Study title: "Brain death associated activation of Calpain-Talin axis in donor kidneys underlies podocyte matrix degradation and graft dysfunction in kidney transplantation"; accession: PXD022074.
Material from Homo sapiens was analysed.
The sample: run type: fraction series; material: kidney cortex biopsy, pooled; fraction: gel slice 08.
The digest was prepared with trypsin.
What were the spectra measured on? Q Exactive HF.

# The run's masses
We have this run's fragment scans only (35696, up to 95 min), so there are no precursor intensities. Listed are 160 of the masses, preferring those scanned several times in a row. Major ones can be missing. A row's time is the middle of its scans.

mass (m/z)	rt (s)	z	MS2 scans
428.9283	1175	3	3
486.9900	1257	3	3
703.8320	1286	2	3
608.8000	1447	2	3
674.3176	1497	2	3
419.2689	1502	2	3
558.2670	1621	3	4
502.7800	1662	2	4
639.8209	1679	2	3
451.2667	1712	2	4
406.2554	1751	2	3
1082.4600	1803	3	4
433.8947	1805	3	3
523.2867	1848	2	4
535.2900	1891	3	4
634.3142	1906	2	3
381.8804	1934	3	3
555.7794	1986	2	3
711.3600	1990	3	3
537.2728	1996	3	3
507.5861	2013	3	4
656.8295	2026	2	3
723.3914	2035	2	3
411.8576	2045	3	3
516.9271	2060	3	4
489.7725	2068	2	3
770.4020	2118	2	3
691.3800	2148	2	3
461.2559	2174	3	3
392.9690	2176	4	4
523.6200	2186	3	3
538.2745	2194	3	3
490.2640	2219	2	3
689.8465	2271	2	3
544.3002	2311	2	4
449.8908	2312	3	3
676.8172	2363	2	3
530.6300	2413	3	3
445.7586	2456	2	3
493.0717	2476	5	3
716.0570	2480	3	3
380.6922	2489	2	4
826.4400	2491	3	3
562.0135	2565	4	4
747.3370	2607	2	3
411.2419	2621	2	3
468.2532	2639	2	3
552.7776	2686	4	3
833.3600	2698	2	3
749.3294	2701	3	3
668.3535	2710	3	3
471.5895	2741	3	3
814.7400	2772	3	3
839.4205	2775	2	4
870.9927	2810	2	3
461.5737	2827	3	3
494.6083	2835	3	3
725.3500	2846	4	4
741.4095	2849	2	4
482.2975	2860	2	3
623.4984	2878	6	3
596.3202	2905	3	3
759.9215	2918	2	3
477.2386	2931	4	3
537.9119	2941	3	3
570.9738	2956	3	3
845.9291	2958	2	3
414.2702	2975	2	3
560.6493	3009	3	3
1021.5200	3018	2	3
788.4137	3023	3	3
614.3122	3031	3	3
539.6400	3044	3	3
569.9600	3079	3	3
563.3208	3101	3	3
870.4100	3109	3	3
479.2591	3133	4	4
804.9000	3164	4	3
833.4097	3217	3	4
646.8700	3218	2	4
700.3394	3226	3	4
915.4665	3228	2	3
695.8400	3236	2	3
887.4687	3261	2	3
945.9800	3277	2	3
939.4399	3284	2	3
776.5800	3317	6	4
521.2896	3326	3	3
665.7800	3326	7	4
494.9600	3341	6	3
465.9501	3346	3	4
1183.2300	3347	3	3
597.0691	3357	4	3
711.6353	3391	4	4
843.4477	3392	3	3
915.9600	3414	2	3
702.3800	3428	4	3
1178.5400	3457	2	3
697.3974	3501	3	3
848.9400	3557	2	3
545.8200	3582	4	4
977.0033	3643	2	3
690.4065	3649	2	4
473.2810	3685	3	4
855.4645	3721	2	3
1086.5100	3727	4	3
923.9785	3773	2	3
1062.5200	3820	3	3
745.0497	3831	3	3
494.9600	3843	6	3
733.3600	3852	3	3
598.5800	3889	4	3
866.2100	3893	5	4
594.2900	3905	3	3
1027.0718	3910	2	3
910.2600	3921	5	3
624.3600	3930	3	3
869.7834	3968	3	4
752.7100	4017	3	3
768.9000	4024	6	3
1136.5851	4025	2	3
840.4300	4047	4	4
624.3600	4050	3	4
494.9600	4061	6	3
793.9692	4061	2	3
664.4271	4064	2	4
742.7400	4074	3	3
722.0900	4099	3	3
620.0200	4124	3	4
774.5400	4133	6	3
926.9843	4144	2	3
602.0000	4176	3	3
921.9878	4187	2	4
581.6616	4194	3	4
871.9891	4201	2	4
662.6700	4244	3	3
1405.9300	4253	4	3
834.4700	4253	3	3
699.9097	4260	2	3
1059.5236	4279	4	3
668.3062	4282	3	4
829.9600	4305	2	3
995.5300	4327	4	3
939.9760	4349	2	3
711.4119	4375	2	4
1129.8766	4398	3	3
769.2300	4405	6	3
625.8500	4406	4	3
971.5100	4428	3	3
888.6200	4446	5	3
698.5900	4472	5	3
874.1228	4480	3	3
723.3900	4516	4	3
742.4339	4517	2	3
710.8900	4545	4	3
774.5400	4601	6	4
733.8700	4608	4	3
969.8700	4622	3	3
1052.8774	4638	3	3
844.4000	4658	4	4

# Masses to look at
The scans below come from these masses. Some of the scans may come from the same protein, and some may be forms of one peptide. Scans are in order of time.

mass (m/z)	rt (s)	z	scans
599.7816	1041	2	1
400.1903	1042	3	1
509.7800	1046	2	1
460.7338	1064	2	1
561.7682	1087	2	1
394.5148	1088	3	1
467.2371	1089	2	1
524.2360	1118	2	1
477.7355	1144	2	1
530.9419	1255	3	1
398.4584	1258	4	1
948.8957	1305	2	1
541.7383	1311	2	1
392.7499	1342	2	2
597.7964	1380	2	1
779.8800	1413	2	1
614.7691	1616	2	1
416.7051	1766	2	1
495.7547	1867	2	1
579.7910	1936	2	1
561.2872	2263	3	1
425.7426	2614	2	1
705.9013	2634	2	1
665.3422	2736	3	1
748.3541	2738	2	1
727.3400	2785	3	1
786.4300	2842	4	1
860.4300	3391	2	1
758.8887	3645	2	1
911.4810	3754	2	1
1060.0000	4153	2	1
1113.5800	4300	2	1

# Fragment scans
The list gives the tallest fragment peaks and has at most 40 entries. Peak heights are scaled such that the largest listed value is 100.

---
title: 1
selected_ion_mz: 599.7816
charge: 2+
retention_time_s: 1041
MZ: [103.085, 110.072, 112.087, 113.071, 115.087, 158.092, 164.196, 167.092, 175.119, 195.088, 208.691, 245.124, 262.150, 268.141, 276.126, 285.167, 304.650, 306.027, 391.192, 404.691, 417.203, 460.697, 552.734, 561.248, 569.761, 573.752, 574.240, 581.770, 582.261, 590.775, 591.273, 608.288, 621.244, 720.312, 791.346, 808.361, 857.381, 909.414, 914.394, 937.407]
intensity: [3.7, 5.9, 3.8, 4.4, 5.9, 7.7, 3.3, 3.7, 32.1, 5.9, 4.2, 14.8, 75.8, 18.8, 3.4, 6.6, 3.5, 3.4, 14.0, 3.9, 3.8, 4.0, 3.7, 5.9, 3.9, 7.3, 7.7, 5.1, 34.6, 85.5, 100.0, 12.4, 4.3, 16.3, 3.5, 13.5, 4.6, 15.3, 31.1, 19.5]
Candidates, best first: {"QRGHEAEESR": "99%"}
Assigned peaks: y1 (175.12) | y2 (262.15) | y3 (391.19) | y5 (591.27) | y6 (720.31) | y7 (857.38) | y8 (914.39) | b2 (285.17) | b5 (608.29) | b5^2 (304.65) | b7 (808.36) | b7^2 (404.69) | b8 (937.41) | y1-NH3 (158.09) | y2-NH3 (245.12) | y5-NH3 (574.24) | b2-NH3 (268.14) | b7-NH3 (791.35) | b8-NH3^2 (460.70) | a8 (909.41) | parent-H2O^2 (590.78) | internal GH-CO (167.09) | internal GH (195.09) | Imm-H (110.07) | Imm-R-NH3 (112.09)

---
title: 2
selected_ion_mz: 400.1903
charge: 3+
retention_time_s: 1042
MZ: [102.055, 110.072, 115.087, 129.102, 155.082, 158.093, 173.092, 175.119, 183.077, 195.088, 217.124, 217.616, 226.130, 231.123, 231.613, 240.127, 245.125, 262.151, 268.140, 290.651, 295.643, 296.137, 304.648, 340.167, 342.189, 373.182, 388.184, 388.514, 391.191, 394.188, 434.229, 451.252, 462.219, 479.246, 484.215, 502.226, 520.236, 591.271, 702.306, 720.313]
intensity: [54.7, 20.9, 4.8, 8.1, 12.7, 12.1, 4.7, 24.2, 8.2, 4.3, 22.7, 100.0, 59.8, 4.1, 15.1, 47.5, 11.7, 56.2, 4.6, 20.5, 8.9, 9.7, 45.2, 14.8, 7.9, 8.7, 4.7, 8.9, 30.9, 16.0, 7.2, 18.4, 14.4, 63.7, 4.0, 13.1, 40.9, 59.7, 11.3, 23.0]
Same neutral mass as scan 1, at another charge and at about the same time. The peaks in common include that scan's b5^2, y1, y2, y3, y5 and y6.
Candidates, best first: {"QRGHEAEESR": "99%"}
Assigned peaks: y1 (175.12) | y2 (262.15) | y3 (391.19) | y4 (520.24) | y5 (591.27) | y5^2 (296.14) | y6 (720.31) | b3 (342.19) | b4 (479.25) | b4^2 (240.13) | b5^2 (304.65) | b6^2 (340.17) | y1-NH3 (158.09) | y2-NH3 (245.13) | y3-H2O (373.18) | y4-H2O (502.23) | y6-H2O (702.31) | b2-NH3 (268.14) | b4-NH3 (462.22) | b4-H2O^2 (231.12) | b4-NH3^2 (231.61) | b5-H2O^2 (295.64) | a4 (451.25) | parent-H2O^3 (394.19) | internal GH (195.09) | Imm-E (102.06) | Imm-H (110.07)

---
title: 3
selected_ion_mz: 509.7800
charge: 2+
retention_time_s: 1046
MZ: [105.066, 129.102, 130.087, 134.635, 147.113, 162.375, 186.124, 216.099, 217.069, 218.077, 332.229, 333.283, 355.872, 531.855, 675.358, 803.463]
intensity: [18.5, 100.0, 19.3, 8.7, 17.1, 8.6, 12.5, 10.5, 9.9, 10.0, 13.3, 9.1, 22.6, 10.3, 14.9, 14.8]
Candidates, best first: {"SQKDIDGKK": "99%"}
Assigned peaks: y1 (147.11) | y3 (332.23) | y7 (803.46) | b2 (216.10) | y1-H2O (129.10) | y1-NH3 (130.09)

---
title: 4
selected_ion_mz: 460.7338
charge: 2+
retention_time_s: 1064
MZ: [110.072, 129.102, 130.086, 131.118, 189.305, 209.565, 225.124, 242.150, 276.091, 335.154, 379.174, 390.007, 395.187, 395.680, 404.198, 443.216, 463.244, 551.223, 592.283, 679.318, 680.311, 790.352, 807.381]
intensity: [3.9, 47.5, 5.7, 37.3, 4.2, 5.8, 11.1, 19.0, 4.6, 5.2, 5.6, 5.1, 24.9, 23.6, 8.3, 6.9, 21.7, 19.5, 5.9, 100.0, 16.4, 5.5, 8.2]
Candidates, best first: {"LQSEC[Carbamidomethyl]RK": "99%"}
Assigned peaks: y3 (463.24) | y4 (592.28) | y5 (679.32) | y6 (807.38) | y6^2 (404.20) | b2 (242.15) | y1-H2O (129.10) | y1-NH3 (130.09) | y6-NH3 (790.35) | y6-H2O^2 (395.19) | y6-NH3^2 (395.68) | b2-NH3 (225.12) | b6-NH3^2 (379.17)

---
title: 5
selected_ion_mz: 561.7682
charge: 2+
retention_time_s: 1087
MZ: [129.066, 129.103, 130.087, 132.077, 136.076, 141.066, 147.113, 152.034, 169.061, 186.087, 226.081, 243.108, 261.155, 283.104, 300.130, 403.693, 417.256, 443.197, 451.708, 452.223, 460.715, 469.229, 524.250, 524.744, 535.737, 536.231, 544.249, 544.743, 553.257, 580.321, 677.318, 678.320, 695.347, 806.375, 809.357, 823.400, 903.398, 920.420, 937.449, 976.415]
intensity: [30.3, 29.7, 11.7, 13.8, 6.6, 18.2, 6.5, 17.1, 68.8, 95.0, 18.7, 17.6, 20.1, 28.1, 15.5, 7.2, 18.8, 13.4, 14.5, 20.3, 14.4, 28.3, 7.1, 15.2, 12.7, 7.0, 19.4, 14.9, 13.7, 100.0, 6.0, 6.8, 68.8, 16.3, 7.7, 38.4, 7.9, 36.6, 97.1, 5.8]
Candidates, best first: {"GQNQDYRGGK": "99%"}
Assigned peaks: y1 (147.11) | y3 (261.16) | y4 (417.26) | y5 (580.32) | y6 (695.35) | y7 (823.40) | y8 (937.45) | y8^2 (469.23) | b2 (186.09) | b3 (300.13) | b9 (976.42) | y1-H2O (129.10) | y1-NH3 (130.09) | y6-NH3 (678.32) | y7-NH3 (806.38) | y7-NH3^2 (403.69) | y8-NH3 (920.42) | y8-NH3^2 (460.72) | y9-H2O^2 (524.25) | y9-NH3^2 (524.74) | b2-NH3 (169.06) | b3-NH3 (283.10) | parent-NH3^2 (553.26) | internal QN (243.11) | Imm-Y (136.08)

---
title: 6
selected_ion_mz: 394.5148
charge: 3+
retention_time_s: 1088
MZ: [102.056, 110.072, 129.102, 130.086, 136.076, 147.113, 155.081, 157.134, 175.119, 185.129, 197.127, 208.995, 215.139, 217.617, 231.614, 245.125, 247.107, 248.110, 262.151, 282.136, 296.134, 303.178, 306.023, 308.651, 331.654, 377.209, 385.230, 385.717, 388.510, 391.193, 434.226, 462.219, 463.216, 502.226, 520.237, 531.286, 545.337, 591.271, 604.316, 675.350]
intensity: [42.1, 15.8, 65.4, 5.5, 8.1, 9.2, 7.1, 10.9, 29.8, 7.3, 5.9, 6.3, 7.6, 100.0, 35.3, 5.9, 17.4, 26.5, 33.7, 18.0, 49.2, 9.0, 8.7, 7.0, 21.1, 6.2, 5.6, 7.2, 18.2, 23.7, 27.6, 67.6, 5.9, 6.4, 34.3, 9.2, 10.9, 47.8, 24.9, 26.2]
Compared with scan 1, this peptide measures about 17.03 Da lighter. Shared peaks include that scan's y1, y2 and y3. Shifted by that mass, divided by the ion's charge: scan 1's b5^2 to 296.13.
Candidates, best first: {"[Gln->pyro-Glu]-QRGHEAEESR": "99%"}
Assigned peaks: y1 (175.12) | y2 (262.15) | y3 (391.19) | y4 (520.24) | b4 (462.22) | b4^2 (231.61) | b5^2 (296.13) | b6^2 (331.65) | y2-NH3 (245.13) | y4-H2O (502.23) | a4 (434.23) | parent-H2O^3 (388.51) | parent^2 (591.27) | Imm-E (102.06) | Imm-H (110.07)

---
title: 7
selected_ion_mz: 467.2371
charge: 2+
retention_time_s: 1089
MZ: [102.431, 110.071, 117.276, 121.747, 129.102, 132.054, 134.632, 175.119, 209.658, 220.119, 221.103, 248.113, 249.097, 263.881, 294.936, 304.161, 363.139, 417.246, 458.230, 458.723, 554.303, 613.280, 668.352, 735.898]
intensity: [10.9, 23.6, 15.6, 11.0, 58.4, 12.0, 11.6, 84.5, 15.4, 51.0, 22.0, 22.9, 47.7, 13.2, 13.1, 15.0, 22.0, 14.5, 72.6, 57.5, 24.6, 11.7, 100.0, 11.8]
Candidates, best first: {"QHNHLER": "99%"}
Assigned peaks: y1 (175.12) | y2 (304.16) | y3 (417.25) | y4 (554.30) | y5 (668.35) | b2-H2O (248.11) | b2-NH3 (249.10) | b3-NH3 (363.14) | b5-NH3 (613.28) | parent-H2O^2 (458.23) | parent-NH3^2 (458.72) | Imm-H (110.07)

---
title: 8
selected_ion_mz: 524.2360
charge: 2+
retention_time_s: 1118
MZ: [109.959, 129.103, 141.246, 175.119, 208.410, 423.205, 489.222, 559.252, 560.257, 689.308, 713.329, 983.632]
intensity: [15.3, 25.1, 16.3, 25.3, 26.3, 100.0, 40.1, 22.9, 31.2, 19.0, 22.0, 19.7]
Candidates, best first: {"SDREAPGC[Carbamidomethyl]R": "99%"}
Assigned peaks: y1 (175.12) | y4 (489.22) | y5 (560.26) | y6 (689.31) | y7^2 (423.21) | b5 (559.25) | b7 (713.33)

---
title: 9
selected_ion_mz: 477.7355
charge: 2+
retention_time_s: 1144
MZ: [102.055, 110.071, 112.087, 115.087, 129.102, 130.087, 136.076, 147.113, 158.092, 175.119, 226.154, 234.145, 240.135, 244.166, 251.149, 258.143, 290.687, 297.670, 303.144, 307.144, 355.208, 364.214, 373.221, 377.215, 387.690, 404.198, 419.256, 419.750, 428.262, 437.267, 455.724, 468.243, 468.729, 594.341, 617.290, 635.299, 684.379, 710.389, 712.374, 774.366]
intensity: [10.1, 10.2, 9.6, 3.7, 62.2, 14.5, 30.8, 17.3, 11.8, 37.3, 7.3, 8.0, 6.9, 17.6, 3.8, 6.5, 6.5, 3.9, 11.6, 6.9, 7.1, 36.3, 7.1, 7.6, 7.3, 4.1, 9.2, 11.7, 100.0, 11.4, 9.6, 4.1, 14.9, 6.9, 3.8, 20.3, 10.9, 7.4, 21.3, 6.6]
Candidates, best first: {"YREETTR": "95%"}
Assigned peaks: y1 (175.12) | y3 (377.22) | y5 (635.30) | y1-NH3 (158.09) | y5-H2O (617.29) | y6-NH3 (774.37) | y6-NH3^2 (387.69) | b2-NH3 (303.14) | parent-H2O^2 (468.73) | Imm-E (102.06) | Imm-R-NH3 (112.09) | Imm-Y (136.08)

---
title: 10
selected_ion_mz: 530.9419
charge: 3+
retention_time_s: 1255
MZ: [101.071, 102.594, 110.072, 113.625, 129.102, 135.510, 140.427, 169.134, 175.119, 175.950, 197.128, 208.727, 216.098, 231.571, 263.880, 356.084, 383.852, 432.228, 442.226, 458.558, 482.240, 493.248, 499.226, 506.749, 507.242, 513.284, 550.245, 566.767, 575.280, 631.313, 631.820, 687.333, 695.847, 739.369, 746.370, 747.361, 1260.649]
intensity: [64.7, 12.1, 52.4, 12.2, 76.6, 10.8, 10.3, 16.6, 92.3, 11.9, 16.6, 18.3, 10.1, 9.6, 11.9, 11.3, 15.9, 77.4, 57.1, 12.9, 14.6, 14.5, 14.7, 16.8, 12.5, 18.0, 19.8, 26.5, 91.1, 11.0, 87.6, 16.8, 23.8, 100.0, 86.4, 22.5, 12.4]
Candidates, best first: {"LSQLHESRQEAHR": "99%"}
Assigned peaks: y1 (175.12) | y7^2 (442.23) | y8^2 (506.75) | y9^2 (575.28) | y10^2 (631.82) | y11^2 (695.85) | y12^2 (739.37) | y12^3 (493.25) | y9-NH3^2 (566.77) | y11-NH3^2 (687.33) | b11-H2O^2 (631.31) | internal SQ (216.10) | Imm-Q (101.07) | Imm-H (110.07)

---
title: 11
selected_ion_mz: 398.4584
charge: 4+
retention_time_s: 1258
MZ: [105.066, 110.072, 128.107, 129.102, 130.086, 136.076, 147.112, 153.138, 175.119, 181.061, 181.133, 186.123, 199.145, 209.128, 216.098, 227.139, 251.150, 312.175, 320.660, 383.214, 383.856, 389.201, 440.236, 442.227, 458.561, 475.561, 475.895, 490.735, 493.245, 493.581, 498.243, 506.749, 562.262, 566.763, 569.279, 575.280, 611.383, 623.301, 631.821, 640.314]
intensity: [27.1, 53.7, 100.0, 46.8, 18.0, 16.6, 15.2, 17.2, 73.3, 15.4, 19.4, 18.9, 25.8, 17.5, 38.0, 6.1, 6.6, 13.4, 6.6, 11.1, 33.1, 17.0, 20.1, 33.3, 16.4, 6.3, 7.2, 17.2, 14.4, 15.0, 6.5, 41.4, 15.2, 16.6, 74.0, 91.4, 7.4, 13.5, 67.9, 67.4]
The same neutral mass as scan 10, at another charge and at about the same time. Recurring here: that scan's y1, y7^2, y8^2, y9^2, y10^2 and y12^3.
Candidates, best first: {"LSQLHESRQEAHR": "99%"}
Assigned peaks: y1 (175.12) | y2 (312.18) | y3 (383.21) | y5 (640.31) | y5^2 (320.66) | y7^2 (442.23) | y8^2 (506.75) | y9^2 (575.28) | y9^3 (383.86) | y10^2 (631.82) | y12^3 (493.25) | y9-NH3^2 (566.76) | b7-H2O^2 (389.20) | internal SQ (216.10) | internal LH (251.15) | Imm-H (110.07) | y12^3+i (493.58)

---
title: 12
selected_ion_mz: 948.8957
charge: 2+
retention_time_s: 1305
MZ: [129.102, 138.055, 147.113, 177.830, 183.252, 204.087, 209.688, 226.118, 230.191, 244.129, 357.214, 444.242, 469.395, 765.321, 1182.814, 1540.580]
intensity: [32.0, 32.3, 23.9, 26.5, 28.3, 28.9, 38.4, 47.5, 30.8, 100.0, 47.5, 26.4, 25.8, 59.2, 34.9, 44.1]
Candidates, best first: {"DKISDSNDQESANC[Carbamidomethyl]DAK": "90%"}
Assigned peaks: y1 (147.11) | y7 (765.32) | y14 (1540.58) | b2 (244.13) | b3 (357.21) | b4 (444.24) | y1-H2O (129.10) | b2-H2O (226.12)

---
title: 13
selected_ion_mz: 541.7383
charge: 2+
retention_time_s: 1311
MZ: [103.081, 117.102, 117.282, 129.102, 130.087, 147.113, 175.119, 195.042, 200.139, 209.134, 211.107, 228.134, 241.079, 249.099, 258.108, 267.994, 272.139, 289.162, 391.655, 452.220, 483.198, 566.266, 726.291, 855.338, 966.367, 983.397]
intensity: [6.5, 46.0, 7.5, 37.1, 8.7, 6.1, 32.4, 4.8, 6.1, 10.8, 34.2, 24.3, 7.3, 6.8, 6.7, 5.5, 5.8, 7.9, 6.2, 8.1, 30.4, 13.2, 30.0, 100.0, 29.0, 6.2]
Candidates, best first: {"VQEC[Carbamidomethyl]NYNR": "99%"}
Assigned peaks: y1 (175.12) | y2 (289.16) | y3 (452.22) | y4 (566.27) | y5 (726.29) | y6 (855.34) | y7 (983.40) | b2 (228.13) | y2-NH3 (272.14) | y7-NH3 (966.37) | y7-H2O^2 (483.20) | b2-NH3 (211.11) | a2 (200.14) | internal QE (258.11)

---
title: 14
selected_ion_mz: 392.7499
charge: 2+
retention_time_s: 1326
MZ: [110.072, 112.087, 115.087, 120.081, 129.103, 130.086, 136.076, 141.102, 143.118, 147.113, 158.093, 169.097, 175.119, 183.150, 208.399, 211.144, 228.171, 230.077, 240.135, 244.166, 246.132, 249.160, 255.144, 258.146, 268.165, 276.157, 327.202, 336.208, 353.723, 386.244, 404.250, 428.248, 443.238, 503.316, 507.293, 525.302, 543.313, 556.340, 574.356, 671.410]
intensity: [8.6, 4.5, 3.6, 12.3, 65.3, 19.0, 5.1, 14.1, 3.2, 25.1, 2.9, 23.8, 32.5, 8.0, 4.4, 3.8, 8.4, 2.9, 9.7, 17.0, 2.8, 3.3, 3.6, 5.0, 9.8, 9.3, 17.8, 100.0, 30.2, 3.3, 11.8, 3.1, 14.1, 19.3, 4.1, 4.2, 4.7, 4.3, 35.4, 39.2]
Candidates, best first: {"IPAVKEK": "98%"}
Assigned peaks: y1 (147.11) | y2 (276.16) | y3 (404.25) | y4 (503.32) | y5 (574.36) | y6 (671.41) | y6^2 (336.21) | b2 (211.14) | y1-H2O (129.10) | y1-NH3 (130.09) | y2-H2O (258.15) | y3-H2O (386.24) | y5-H2O (556.34) | y6-H2O^2 (327.20) | a2 (183.15) | internal PA-CO (141.10) | internal PA (169.10) | internal VK (228.17) | internal PAV (268.17) | internal AVKE (428.25) | internal PAVKE (525.30)

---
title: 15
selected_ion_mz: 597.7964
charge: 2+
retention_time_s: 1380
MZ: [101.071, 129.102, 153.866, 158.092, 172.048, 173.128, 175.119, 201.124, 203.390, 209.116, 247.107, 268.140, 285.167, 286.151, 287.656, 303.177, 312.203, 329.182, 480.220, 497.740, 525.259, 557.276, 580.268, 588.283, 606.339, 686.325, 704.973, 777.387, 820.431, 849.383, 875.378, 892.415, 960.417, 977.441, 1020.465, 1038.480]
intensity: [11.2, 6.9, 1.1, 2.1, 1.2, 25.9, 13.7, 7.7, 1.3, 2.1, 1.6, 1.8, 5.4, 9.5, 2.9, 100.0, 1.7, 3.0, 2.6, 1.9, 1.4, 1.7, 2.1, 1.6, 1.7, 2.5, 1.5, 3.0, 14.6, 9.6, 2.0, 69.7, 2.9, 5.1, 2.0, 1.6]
Candidates, best first: {"SLQYERDQR": "99%"}
Assigned peaks: y1 (175.12) | y2 (303.18) | y4^2 (287.66) | y7^2 (497.74) | b2 (201.12) | b3 (329.18) | b6 (777.39) | b7 (892.42) | b8 (1020.47) | y1-NH3 (158.09) | y2-H2O (285.17) | y2-NH3 (286.15) | y4-NH3 (557.28) | y5-NH3 (686.33) | y6-NH3 (849.38) | y7-NH3 (977.44) | a2 (173.13) | Imm-Q (101.07)

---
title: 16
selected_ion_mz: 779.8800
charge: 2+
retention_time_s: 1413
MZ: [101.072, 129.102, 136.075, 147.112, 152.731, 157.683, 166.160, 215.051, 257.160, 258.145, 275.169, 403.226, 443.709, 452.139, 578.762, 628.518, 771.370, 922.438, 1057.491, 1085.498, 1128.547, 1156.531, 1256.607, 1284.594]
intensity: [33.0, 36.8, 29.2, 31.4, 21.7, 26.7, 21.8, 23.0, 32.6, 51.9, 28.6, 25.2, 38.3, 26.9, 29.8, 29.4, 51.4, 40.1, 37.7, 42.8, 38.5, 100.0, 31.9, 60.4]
Candidates, best first: {"RAAGQYSTSYAQQK": "80%"}
Assigned peaks: y1 (147.11) | y2 (275.17) | y3 (403.23) | b9 (922.44) | b10 (1085.50) | b11 (1156.53) | b11^2 (578.76) | b12 (1284.59) | y1-H2O (129.10) | y2-H2O (257.16) | y2-NH3 (258.15) | y9-H2O (1057.49) | parent-NH3^2 (771.37) | Imm-Q (101.07) | Imm-Y (136.08)

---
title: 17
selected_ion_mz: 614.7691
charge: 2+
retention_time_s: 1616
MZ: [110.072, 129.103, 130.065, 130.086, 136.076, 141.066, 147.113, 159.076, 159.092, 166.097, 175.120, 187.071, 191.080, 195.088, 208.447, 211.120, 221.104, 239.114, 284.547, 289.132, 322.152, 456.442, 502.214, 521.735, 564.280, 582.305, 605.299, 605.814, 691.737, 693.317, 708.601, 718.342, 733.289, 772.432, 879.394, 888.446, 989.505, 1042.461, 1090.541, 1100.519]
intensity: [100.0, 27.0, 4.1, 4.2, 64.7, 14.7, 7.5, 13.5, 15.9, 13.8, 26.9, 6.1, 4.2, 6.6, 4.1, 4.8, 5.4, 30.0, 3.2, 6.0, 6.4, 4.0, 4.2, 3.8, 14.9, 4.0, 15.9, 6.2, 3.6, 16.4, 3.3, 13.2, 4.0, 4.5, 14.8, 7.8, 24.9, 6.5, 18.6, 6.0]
Candidates, best first: {"GEYWEC[Carbamidomethyl]KEK": "99%"}
Assigned peaks: y1 (147.11) | y4 (564.28) | y5 (693.32) | y6 (879.39) | y7 (1042.46) | y7^2 (521.74) | b2 (187.07) | y1-H2O (129.10) | y1-NH3 (130.09) | a2 (159.08) | Imm-Y (136.08) | Imm-W (159.09)

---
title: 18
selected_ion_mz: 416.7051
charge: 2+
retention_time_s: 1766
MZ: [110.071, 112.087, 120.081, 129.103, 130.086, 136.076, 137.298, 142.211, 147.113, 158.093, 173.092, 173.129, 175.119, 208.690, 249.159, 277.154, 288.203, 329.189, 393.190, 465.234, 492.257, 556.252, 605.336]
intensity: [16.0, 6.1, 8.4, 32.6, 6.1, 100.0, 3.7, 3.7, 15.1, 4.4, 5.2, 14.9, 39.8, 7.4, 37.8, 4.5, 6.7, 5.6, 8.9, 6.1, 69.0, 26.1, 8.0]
Candidates, best first: none found

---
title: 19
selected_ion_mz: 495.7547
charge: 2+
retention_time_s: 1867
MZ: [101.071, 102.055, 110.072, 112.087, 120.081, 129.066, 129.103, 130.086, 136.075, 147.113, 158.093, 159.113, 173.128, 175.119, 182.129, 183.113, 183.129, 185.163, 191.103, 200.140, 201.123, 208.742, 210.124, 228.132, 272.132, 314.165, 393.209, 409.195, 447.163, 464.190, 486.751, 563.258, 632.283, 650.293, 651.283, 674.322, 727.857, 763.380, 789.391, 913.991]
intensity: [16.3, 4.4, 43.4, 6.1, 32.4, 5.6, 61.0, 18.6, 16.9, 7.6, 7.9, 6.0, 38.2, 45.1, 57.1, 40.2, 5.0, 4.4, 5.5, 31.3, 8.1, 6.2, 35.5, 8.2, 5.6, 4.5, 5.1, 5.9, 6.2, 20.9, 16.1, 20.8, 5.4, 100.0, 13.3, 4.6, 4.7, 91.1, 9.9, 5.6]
Candidates, best first: {"QVISVC[Carbamidomethyl]ER": "99%"}
Assigned peaks: y1 (175.12) | y3 (464.19) | y4 (563.26) | y5 (650.29) | y6 (763.38) | b2 (228.13) | y1-NH3 (158.09) | y3-NH3 (447.16) | y5-H2O (632.28) | b2-H2O (210.12) | a1 (101.07) | a2 (200.14) | parent-H2O^2 (486.75) | internal IS-CO (173.13) | internal IS-H2O (183.11) | internal IS (201.12) | Imm-E (102.06) | Imm-R-NH3 (112.09)

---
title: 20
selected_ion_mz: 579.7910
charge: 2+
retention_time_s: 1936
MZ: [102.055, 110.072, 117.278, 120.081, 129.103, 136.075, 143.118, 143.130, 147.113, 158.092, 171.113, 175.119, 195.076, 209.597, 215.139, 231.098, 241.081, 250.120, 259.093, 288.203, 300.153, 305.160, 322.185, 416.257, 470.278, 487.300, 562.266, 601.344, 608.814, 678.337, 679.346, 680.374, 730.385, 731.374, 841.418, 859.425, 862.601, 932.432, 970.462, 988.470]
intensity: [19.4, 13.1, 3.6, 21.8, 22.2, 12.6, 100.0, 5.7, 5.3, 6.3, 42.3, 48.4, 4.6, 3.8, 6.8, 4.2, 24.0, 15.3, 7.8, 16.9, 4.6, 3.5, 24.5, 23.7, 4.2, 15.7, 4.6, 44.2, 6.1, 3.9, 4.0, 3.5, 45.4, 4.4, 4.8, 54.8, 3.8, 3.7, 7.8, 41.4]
Candidates, best first: {"GLEEENAQLR": "99%"}
Assigned peaks: y1 (175.12) | y2 (288.20) | y3 (416.26) | y4 (487.30) | y5 (601.34) | y6 (730.39) | y7 (859.43) | y8 (988.47) | b2 (171.11) | b3 (300.15) | y1-NH3 (158.09) | y7-H2O (841.42) | y8-H2O (970.46) | a2 (143.12) | internal EE-CO (231.10) | internal EE-H2O (241.08) | internal EE (259.09) | Imm-E (102.06)

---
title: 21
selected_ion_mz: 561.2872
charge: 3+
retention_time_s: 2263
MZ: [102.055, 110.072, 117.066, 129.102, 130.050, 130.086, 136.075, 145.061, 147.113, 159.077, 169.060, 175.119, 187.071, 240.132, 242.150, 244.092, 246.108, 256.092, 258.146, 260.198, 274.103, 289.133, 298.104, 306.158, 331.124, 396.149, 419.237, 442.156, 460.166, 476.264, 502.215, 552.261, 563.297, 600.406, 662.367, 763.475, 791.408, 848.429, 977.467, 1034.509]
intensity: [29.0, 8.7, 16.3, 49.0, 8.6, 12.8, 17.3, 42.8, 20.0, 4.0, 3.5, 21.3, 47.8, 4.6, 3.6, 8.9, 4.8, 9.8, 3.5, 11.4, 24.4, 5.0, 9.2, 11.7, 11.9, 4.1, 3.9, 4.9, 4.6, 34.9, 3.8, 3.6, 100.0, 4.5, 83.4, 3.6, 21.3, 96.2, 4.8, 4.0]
Candidates, best first: {"KEEDC[Carbamidomethyl]KEYVAAVLK": "90%"}
Assigned peaks: y1 (147.11) | y2 (260.20) | y6 (600.41) | y7 (763.48) | b2 (258.15) | b4 (502.22) | y1-H2O (129.10) | y1-NH3 (130.09) | b2-H2O (240.13) | Imm-E (102.06) | Imm-Y (136.08)

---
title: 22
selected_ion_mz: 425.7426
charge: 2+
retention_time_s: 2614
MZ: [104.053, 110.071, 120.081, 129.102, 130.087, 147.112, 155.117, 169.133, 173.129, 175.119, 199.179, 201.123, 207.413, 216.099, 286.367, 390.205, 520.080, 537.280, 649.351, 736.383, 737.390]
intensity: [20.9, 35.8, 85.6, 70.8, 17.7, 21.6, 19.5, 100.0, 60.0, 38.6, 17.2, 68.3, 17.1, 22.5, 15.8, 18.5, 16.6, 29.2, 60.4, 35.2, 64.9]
Candidates, best first: {"LSLFQSR": "98%"}
Assigned peaks: y1 (175.12) | y3 (390.21) | y4 (537.28) | y6 (737.39) | b2 (201.12) | a2 (173.13) | internal QS (216.10) | Imm-F (120.08)

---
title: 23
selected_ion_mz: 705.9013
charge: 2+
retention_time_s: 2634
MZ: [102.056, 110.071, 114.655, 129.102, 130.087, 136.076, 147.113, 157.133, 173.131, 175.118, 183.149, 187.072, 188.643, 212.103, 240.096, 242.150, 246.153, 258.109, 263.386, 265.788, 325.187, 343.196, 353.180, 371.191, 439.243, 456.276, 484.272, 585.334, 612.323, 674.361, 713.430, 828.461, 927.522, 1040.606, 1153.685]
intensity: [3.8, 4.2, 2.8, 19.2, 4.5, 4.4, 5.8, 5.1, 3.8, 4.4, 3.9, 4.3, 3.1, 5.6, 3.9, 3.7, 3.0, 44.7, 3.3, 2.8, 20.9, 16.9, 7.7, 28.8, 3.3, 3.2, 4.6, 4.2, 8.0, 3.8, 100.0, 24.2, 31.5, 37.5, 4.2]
Candidates, best first: {"EGAIIVDPARELK": "99%"}
Assigned peaks: y1 (147.11) | y6 (713.43) | y7 (828.46) | y8 (927.52) | y9 (1040.61) | y10 (1153.69) | b2 (187.07) | b3 (258.11) | b4 (371.19) | b5 (484.27) | y1-H2O (129.10) | y1-NH3 (130.09) | b3-H2O (240.10) | b4-H2O (353.18) | a1 (102.06) | a4 (343.20) | internal GAI (242.15)

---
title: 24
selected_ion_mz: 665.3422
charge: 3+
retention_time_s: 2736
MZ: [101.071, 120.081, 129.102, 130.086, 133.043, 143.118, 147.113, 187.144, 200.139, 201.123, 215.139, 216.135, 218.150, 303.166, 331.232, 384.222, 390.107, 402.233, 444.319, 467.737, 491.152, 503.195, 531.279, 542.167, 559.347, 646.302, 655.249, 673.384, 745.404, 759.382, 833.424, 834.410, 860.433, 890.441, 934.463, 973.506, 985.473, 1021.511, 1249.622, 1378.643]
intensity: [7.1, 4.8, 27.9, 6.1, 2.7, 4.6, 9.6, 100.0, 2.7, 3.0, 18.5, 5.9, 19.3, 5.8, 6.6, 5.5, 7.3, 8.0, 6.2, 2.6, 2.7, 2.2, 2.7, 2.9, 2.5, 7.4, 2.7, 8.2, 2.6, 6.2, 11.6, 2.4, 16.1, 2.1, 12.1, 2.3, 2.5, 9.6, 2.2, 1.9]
Candidates, best first: {"TLSSKVEDLSTC[Carbamidomethyl]NDLIAK": "99%"}
Assigned peaks: y1 (147.11) | y2 (218.15) | y3 (331.23) | y4 (444.32) | y5 (559.35) | y6 (673.38) | y7 (833.42) | y8 (934.46) | y8^2 (467.74) | y9 (1021.51) | y11 (1249.62) | y12 (1378.64) | y16^2 (890.44) | b2 (215.14) | b7 (745.40) | b8 (860.43) | b9 (973.51) | y1-H2O (129.10) | y1-NH3 (130.09) | y2-H2O (200.14) | y2-NH3 (201.12) | a2 (187.14) | internal SK (216.14) | internal SSK (303.17) | internal C[Carbamidomethyl]ND (390.11) | internal SSKV (402.23) | internal TC[Carbamidomethyl]ND (491.15) | internal C[Carbamidomethyl]NDL (503.20) | Imm-C(cam) (133.04)

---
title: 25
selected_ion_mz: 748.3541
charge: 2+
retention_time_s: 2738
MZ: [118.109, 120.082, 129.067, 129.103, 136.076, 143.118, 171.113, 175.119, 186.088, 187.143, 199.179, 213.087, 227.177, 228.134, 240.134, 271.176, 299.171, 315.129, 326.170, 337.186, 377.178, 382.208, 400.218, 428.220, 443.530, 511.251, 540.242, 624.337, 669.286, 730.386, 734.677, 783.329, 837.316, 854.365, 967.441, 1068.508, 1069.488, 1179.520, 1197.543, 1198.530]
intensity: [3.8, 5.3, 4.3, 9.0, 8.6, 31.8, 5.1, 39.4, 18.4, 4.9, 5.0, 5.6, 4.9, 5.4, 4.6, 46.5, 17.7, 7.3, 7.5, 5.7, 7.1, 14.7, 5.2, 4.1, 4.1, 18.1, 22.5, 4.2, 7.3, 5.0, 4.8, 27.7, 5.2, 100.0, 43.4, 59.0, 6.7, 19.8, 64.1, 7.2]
Candidates, best first: {"AGGIETIANEYSDR": "99%"}
Assigned peaks: y1 (175.12) | y3 (377.18) | y4 (540.24) | y5 (669.29) | y6 (783.33) | y7 (854.37) | y8 (967.44) | y9 (1068.51) | y10 (1197.54) | b2 (129.07) | b3 (186.09) | b4 (299.17) | b5 (428.22) | y10-H2O (1179.52) | b6-H2O (511.25) | b7-H2O (624.34) | a4 (271.18) | a5 (400.22) | internal GI-CO (143.12) | internal GI (171.11) | internal GGI (228.13) | internal ANE (315.13) | Imm-Y (136.08)

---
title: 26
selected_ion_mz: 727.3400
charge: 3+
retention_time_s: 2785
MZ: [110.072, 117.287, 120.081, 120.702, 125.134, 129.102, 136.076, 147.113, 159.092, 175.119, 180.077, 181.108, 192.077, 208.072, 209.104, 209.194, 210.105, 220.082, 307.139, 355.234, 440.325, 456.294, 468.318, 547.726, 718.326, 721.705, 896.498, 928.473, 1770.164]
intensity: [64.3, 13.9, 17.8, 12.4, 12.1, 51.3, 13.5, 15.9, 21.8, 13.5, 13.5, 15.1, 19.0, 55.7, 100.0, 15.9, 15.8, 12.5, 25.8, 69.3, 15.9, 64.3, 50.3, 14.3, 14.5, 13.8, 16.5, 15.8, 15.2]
Candidates, best first: no confident match

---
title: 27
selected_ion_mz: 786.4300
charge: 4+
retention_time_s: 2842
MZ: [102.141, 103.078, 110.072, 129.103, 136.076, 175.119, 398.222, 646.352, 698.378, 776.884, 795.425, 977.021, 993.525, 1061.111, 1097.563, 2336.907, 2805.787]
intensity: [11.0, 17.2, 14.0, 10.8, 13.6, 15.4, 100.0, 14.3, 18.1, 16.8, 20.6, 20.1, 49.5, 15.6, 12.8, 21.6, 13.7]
Candidates, best first: {"EIHKLQAENLQLRQPPGPVPTPPLPSER at M+1": "35%", "EIHKLQAEN[Deamidated]LQLRQPPGPVPTPPLPSER": "15%"}
Either deamidation, or the instrument picked a heavier isotope.
Assigned peaks (top candidate): y1 (175.12) | y6 (698.38) | y7 (795.43) | y7^2 (398.22) | y9 (993.53) | b17^2 (977.02) | Imm-H (110.07)

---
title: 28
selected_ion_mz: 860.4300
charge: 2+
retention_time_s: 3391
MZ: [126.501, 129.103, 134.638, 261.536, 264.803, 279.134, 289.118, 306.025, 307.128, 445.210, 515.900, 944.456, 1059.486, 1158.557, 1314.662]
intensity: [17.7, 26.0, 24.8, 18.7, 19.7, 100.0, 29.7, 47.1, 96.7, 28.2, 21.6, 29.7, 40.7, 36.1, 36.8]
Candidates, best first: {"KSESEVHFDVETAIK at M+1": "60%"}
Assigned peaks: b8 (944.46) | b9 (1059.49) | b10 (1158.56) | y1-H2O (129.10)

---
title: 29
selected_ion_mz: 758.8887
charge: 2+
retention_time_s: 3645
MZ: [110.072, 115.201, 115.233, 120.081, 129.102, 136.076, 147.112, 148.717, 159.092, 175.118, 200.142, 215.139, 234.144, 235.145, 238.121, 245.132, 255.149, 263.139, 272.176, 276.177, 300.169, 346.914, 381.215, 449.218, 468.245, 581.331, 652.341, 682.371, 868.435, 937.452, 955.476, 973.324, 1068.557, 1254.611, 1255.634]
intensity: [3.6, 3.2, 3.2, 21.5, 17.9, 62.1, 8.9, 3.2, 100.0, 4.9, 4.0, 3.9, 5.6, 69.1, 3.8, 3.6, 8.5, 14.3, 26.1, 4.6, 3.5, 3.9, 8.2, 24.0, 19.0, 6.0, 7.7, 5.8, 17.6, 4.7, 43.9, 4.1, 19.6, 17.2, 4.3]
Candidates, best first: {"YVWLSGETLSFSK": "99%"}
Assigned peaks: y1 (147.11) | y2 (234.14) | y3 (381.22) | y4 (468.25) | y5 (581.33) | y6 (682.37) | y8 (868.44) | y9 (955.48) | y10 (1068.56) | b2 (263.14) | b3 (449.22) | y1-H2O (129.10) | y9-H2O (937.45) | b2-H2O (245.13) | a2 (235.15) | internal TL (215.14) | internal WL-CO (272.18) | internal WL (300.17) | Imm-F (120.08) | Imm-Y (136.08) | Imm-W (159.09)

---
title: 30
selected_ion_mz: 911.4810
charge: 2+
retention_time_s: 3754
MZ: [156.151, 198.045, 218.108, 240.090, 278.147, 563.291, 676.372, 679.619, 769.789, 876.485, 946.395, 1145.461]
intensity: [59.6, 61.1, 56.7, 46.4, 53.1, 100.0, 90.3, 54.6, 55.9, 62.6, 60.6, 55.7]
Candidates, best first: {"SLFENQNITVIPSGFR": "60%"}
Assigned peaks: y5 (563.29) | y6 (676.37) | y8 (876.49)

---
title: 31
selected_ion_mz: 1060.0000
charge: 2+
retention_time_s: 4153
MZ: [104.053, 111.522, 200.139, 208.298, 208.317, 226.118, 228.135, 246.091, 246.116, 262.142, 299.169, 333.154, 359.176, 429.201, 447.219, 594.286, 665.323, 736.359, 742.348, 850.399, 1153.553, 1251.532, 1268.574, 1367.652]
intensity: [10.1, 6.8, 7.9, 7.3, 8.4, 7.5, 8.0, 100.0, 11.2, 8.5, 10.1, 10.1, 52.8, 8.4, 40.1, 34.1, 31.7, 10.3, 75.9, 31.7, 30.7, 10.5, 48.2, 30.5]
Candidates, best first: no reliable match

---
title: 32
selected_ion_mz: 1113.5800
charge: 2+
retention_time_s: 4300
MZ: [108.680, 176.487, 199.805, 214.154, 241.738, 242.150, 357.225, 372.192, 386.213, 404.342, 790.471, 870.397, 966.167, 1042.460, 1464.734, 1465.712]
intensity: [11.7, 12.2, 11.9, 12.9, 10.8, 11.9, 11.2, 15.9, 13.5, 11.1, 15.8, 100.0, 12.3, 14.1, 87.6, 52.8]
Candidates, best first: {"QLFSSVVPVLLGDPEEEPGGR at M+1": "90%"}
Assigned peaks: y4 (386.21) | y8 (870.40) | y14 (1464.73) | b2 (242.15) | b3-NH3 (372.19) | a2 (214.15)

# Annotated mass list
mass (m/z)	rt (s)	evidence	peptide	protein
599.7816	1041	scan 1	QRGHEAEESR	OSBP
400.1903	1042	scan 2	QRGHEAEESR	OSBP
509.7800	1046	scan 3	SQKDIDGKK	DNM3 (or a close relative)
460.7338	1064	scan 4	LQSEC[Carbamidomethyl]RK	GIT1
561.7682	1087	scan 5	GQNQDYRGGK	NCL
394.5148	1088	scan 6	[Gln->pyro-Glu]-QRGHEAEESR	OSBP
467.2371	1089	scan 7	QHNHLER	OSBP
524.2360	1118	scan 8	SDREAPGC[Carbamidomethyl]R	VPS11
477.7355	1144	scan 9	YREETTR	VPS11
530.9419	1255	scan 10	LSQLHESRQEAHR	EPS15L1
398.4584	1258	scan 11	LSQLHESRQEAHR	EPS15L1
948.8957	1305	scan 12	DKISDSNDQESANC[Carbamidomethyl]DAK	GTF3C3
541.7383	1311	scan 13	VQEC[Carbamidomethyl]NYNR	PKP4
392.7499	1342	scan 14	IPAVKEK	HSPA4
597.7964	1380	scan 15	SLQYERDQR	OSBP
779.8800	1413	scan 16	RAAGQYSTSYAQQK (uncertain)	OPA1 (or a close relative), if the peptide is right
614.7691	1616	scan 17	GEYWEC[Carbamidomethyl]KEK	OSBP
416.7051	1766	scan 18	unknown	-
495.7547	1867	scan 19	QVISVC[Carbamidomethyl]ER	VPS11
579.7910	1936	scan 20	GLEEENAQLR	PBXIP1
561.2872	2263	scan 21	KEEDC[Carbamidomethyl]KEYVAAVLK	VPS11
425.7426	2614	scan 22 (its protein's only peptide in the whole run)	LSLFQSR	FCHSD2 (rests on one peptide)
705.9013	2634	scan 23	EGAIIVDPARELK	UNC45A
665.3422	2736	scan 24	TLSSKVEDLSTC[Carbamidomethyl]NDLIAK	OSBP
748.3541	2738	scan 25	AGGIETIANEYSDR	HSPA4
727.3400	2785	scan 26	unknown	-
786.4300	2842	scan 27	EIHKLQAENLQLRQPPGPVPTPPLPSER at M+1 (only a guess)	GIT1, if the peptide is right
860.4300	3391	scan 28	KSESEVHFDVETAIK at M+1 (uncertain)	VPS11, if the peptide is right
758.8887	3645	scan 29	YVWLSGETLSFSK	RASAL1
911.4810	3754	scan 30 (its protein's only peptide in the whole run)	SLFENQNITVIPSGFR (uncertain)	L3MBTL3, if the peptide is right (rests on one peptide)
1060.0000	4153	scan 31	unknown	-
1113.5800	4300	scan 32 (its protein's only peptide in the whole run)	QLFSSVVPVLLGDPEEEPGGR at M+1	MLXIPL (rests on one peptide)

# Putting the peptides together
- Scans 1, 2, 6, 7, 15, 17 and 24: 5 peptides of Oxysterol-binding protein 1 (OSBP, P22059). These scans cover residues 213-230, 293-301, 314-320, 668-677 and 789-797 of its 807 residues.
- Scans 8, 9, 19 and 21: 4 peptides of Vacuolar protein sorting-associated protein 11 homolog (VPS11, Q9H270). These scans cover residues 579-587, 704-711, 730-743 and 796-802 of its 941 residues. Scan 28 may belong here too.
- Scans 14 and 25: 2 peptides of Heat shock 70 kDa protein 4 (HSPA4, P34932). These scans cover residues 20-33 and 347-353 of its 840 residues.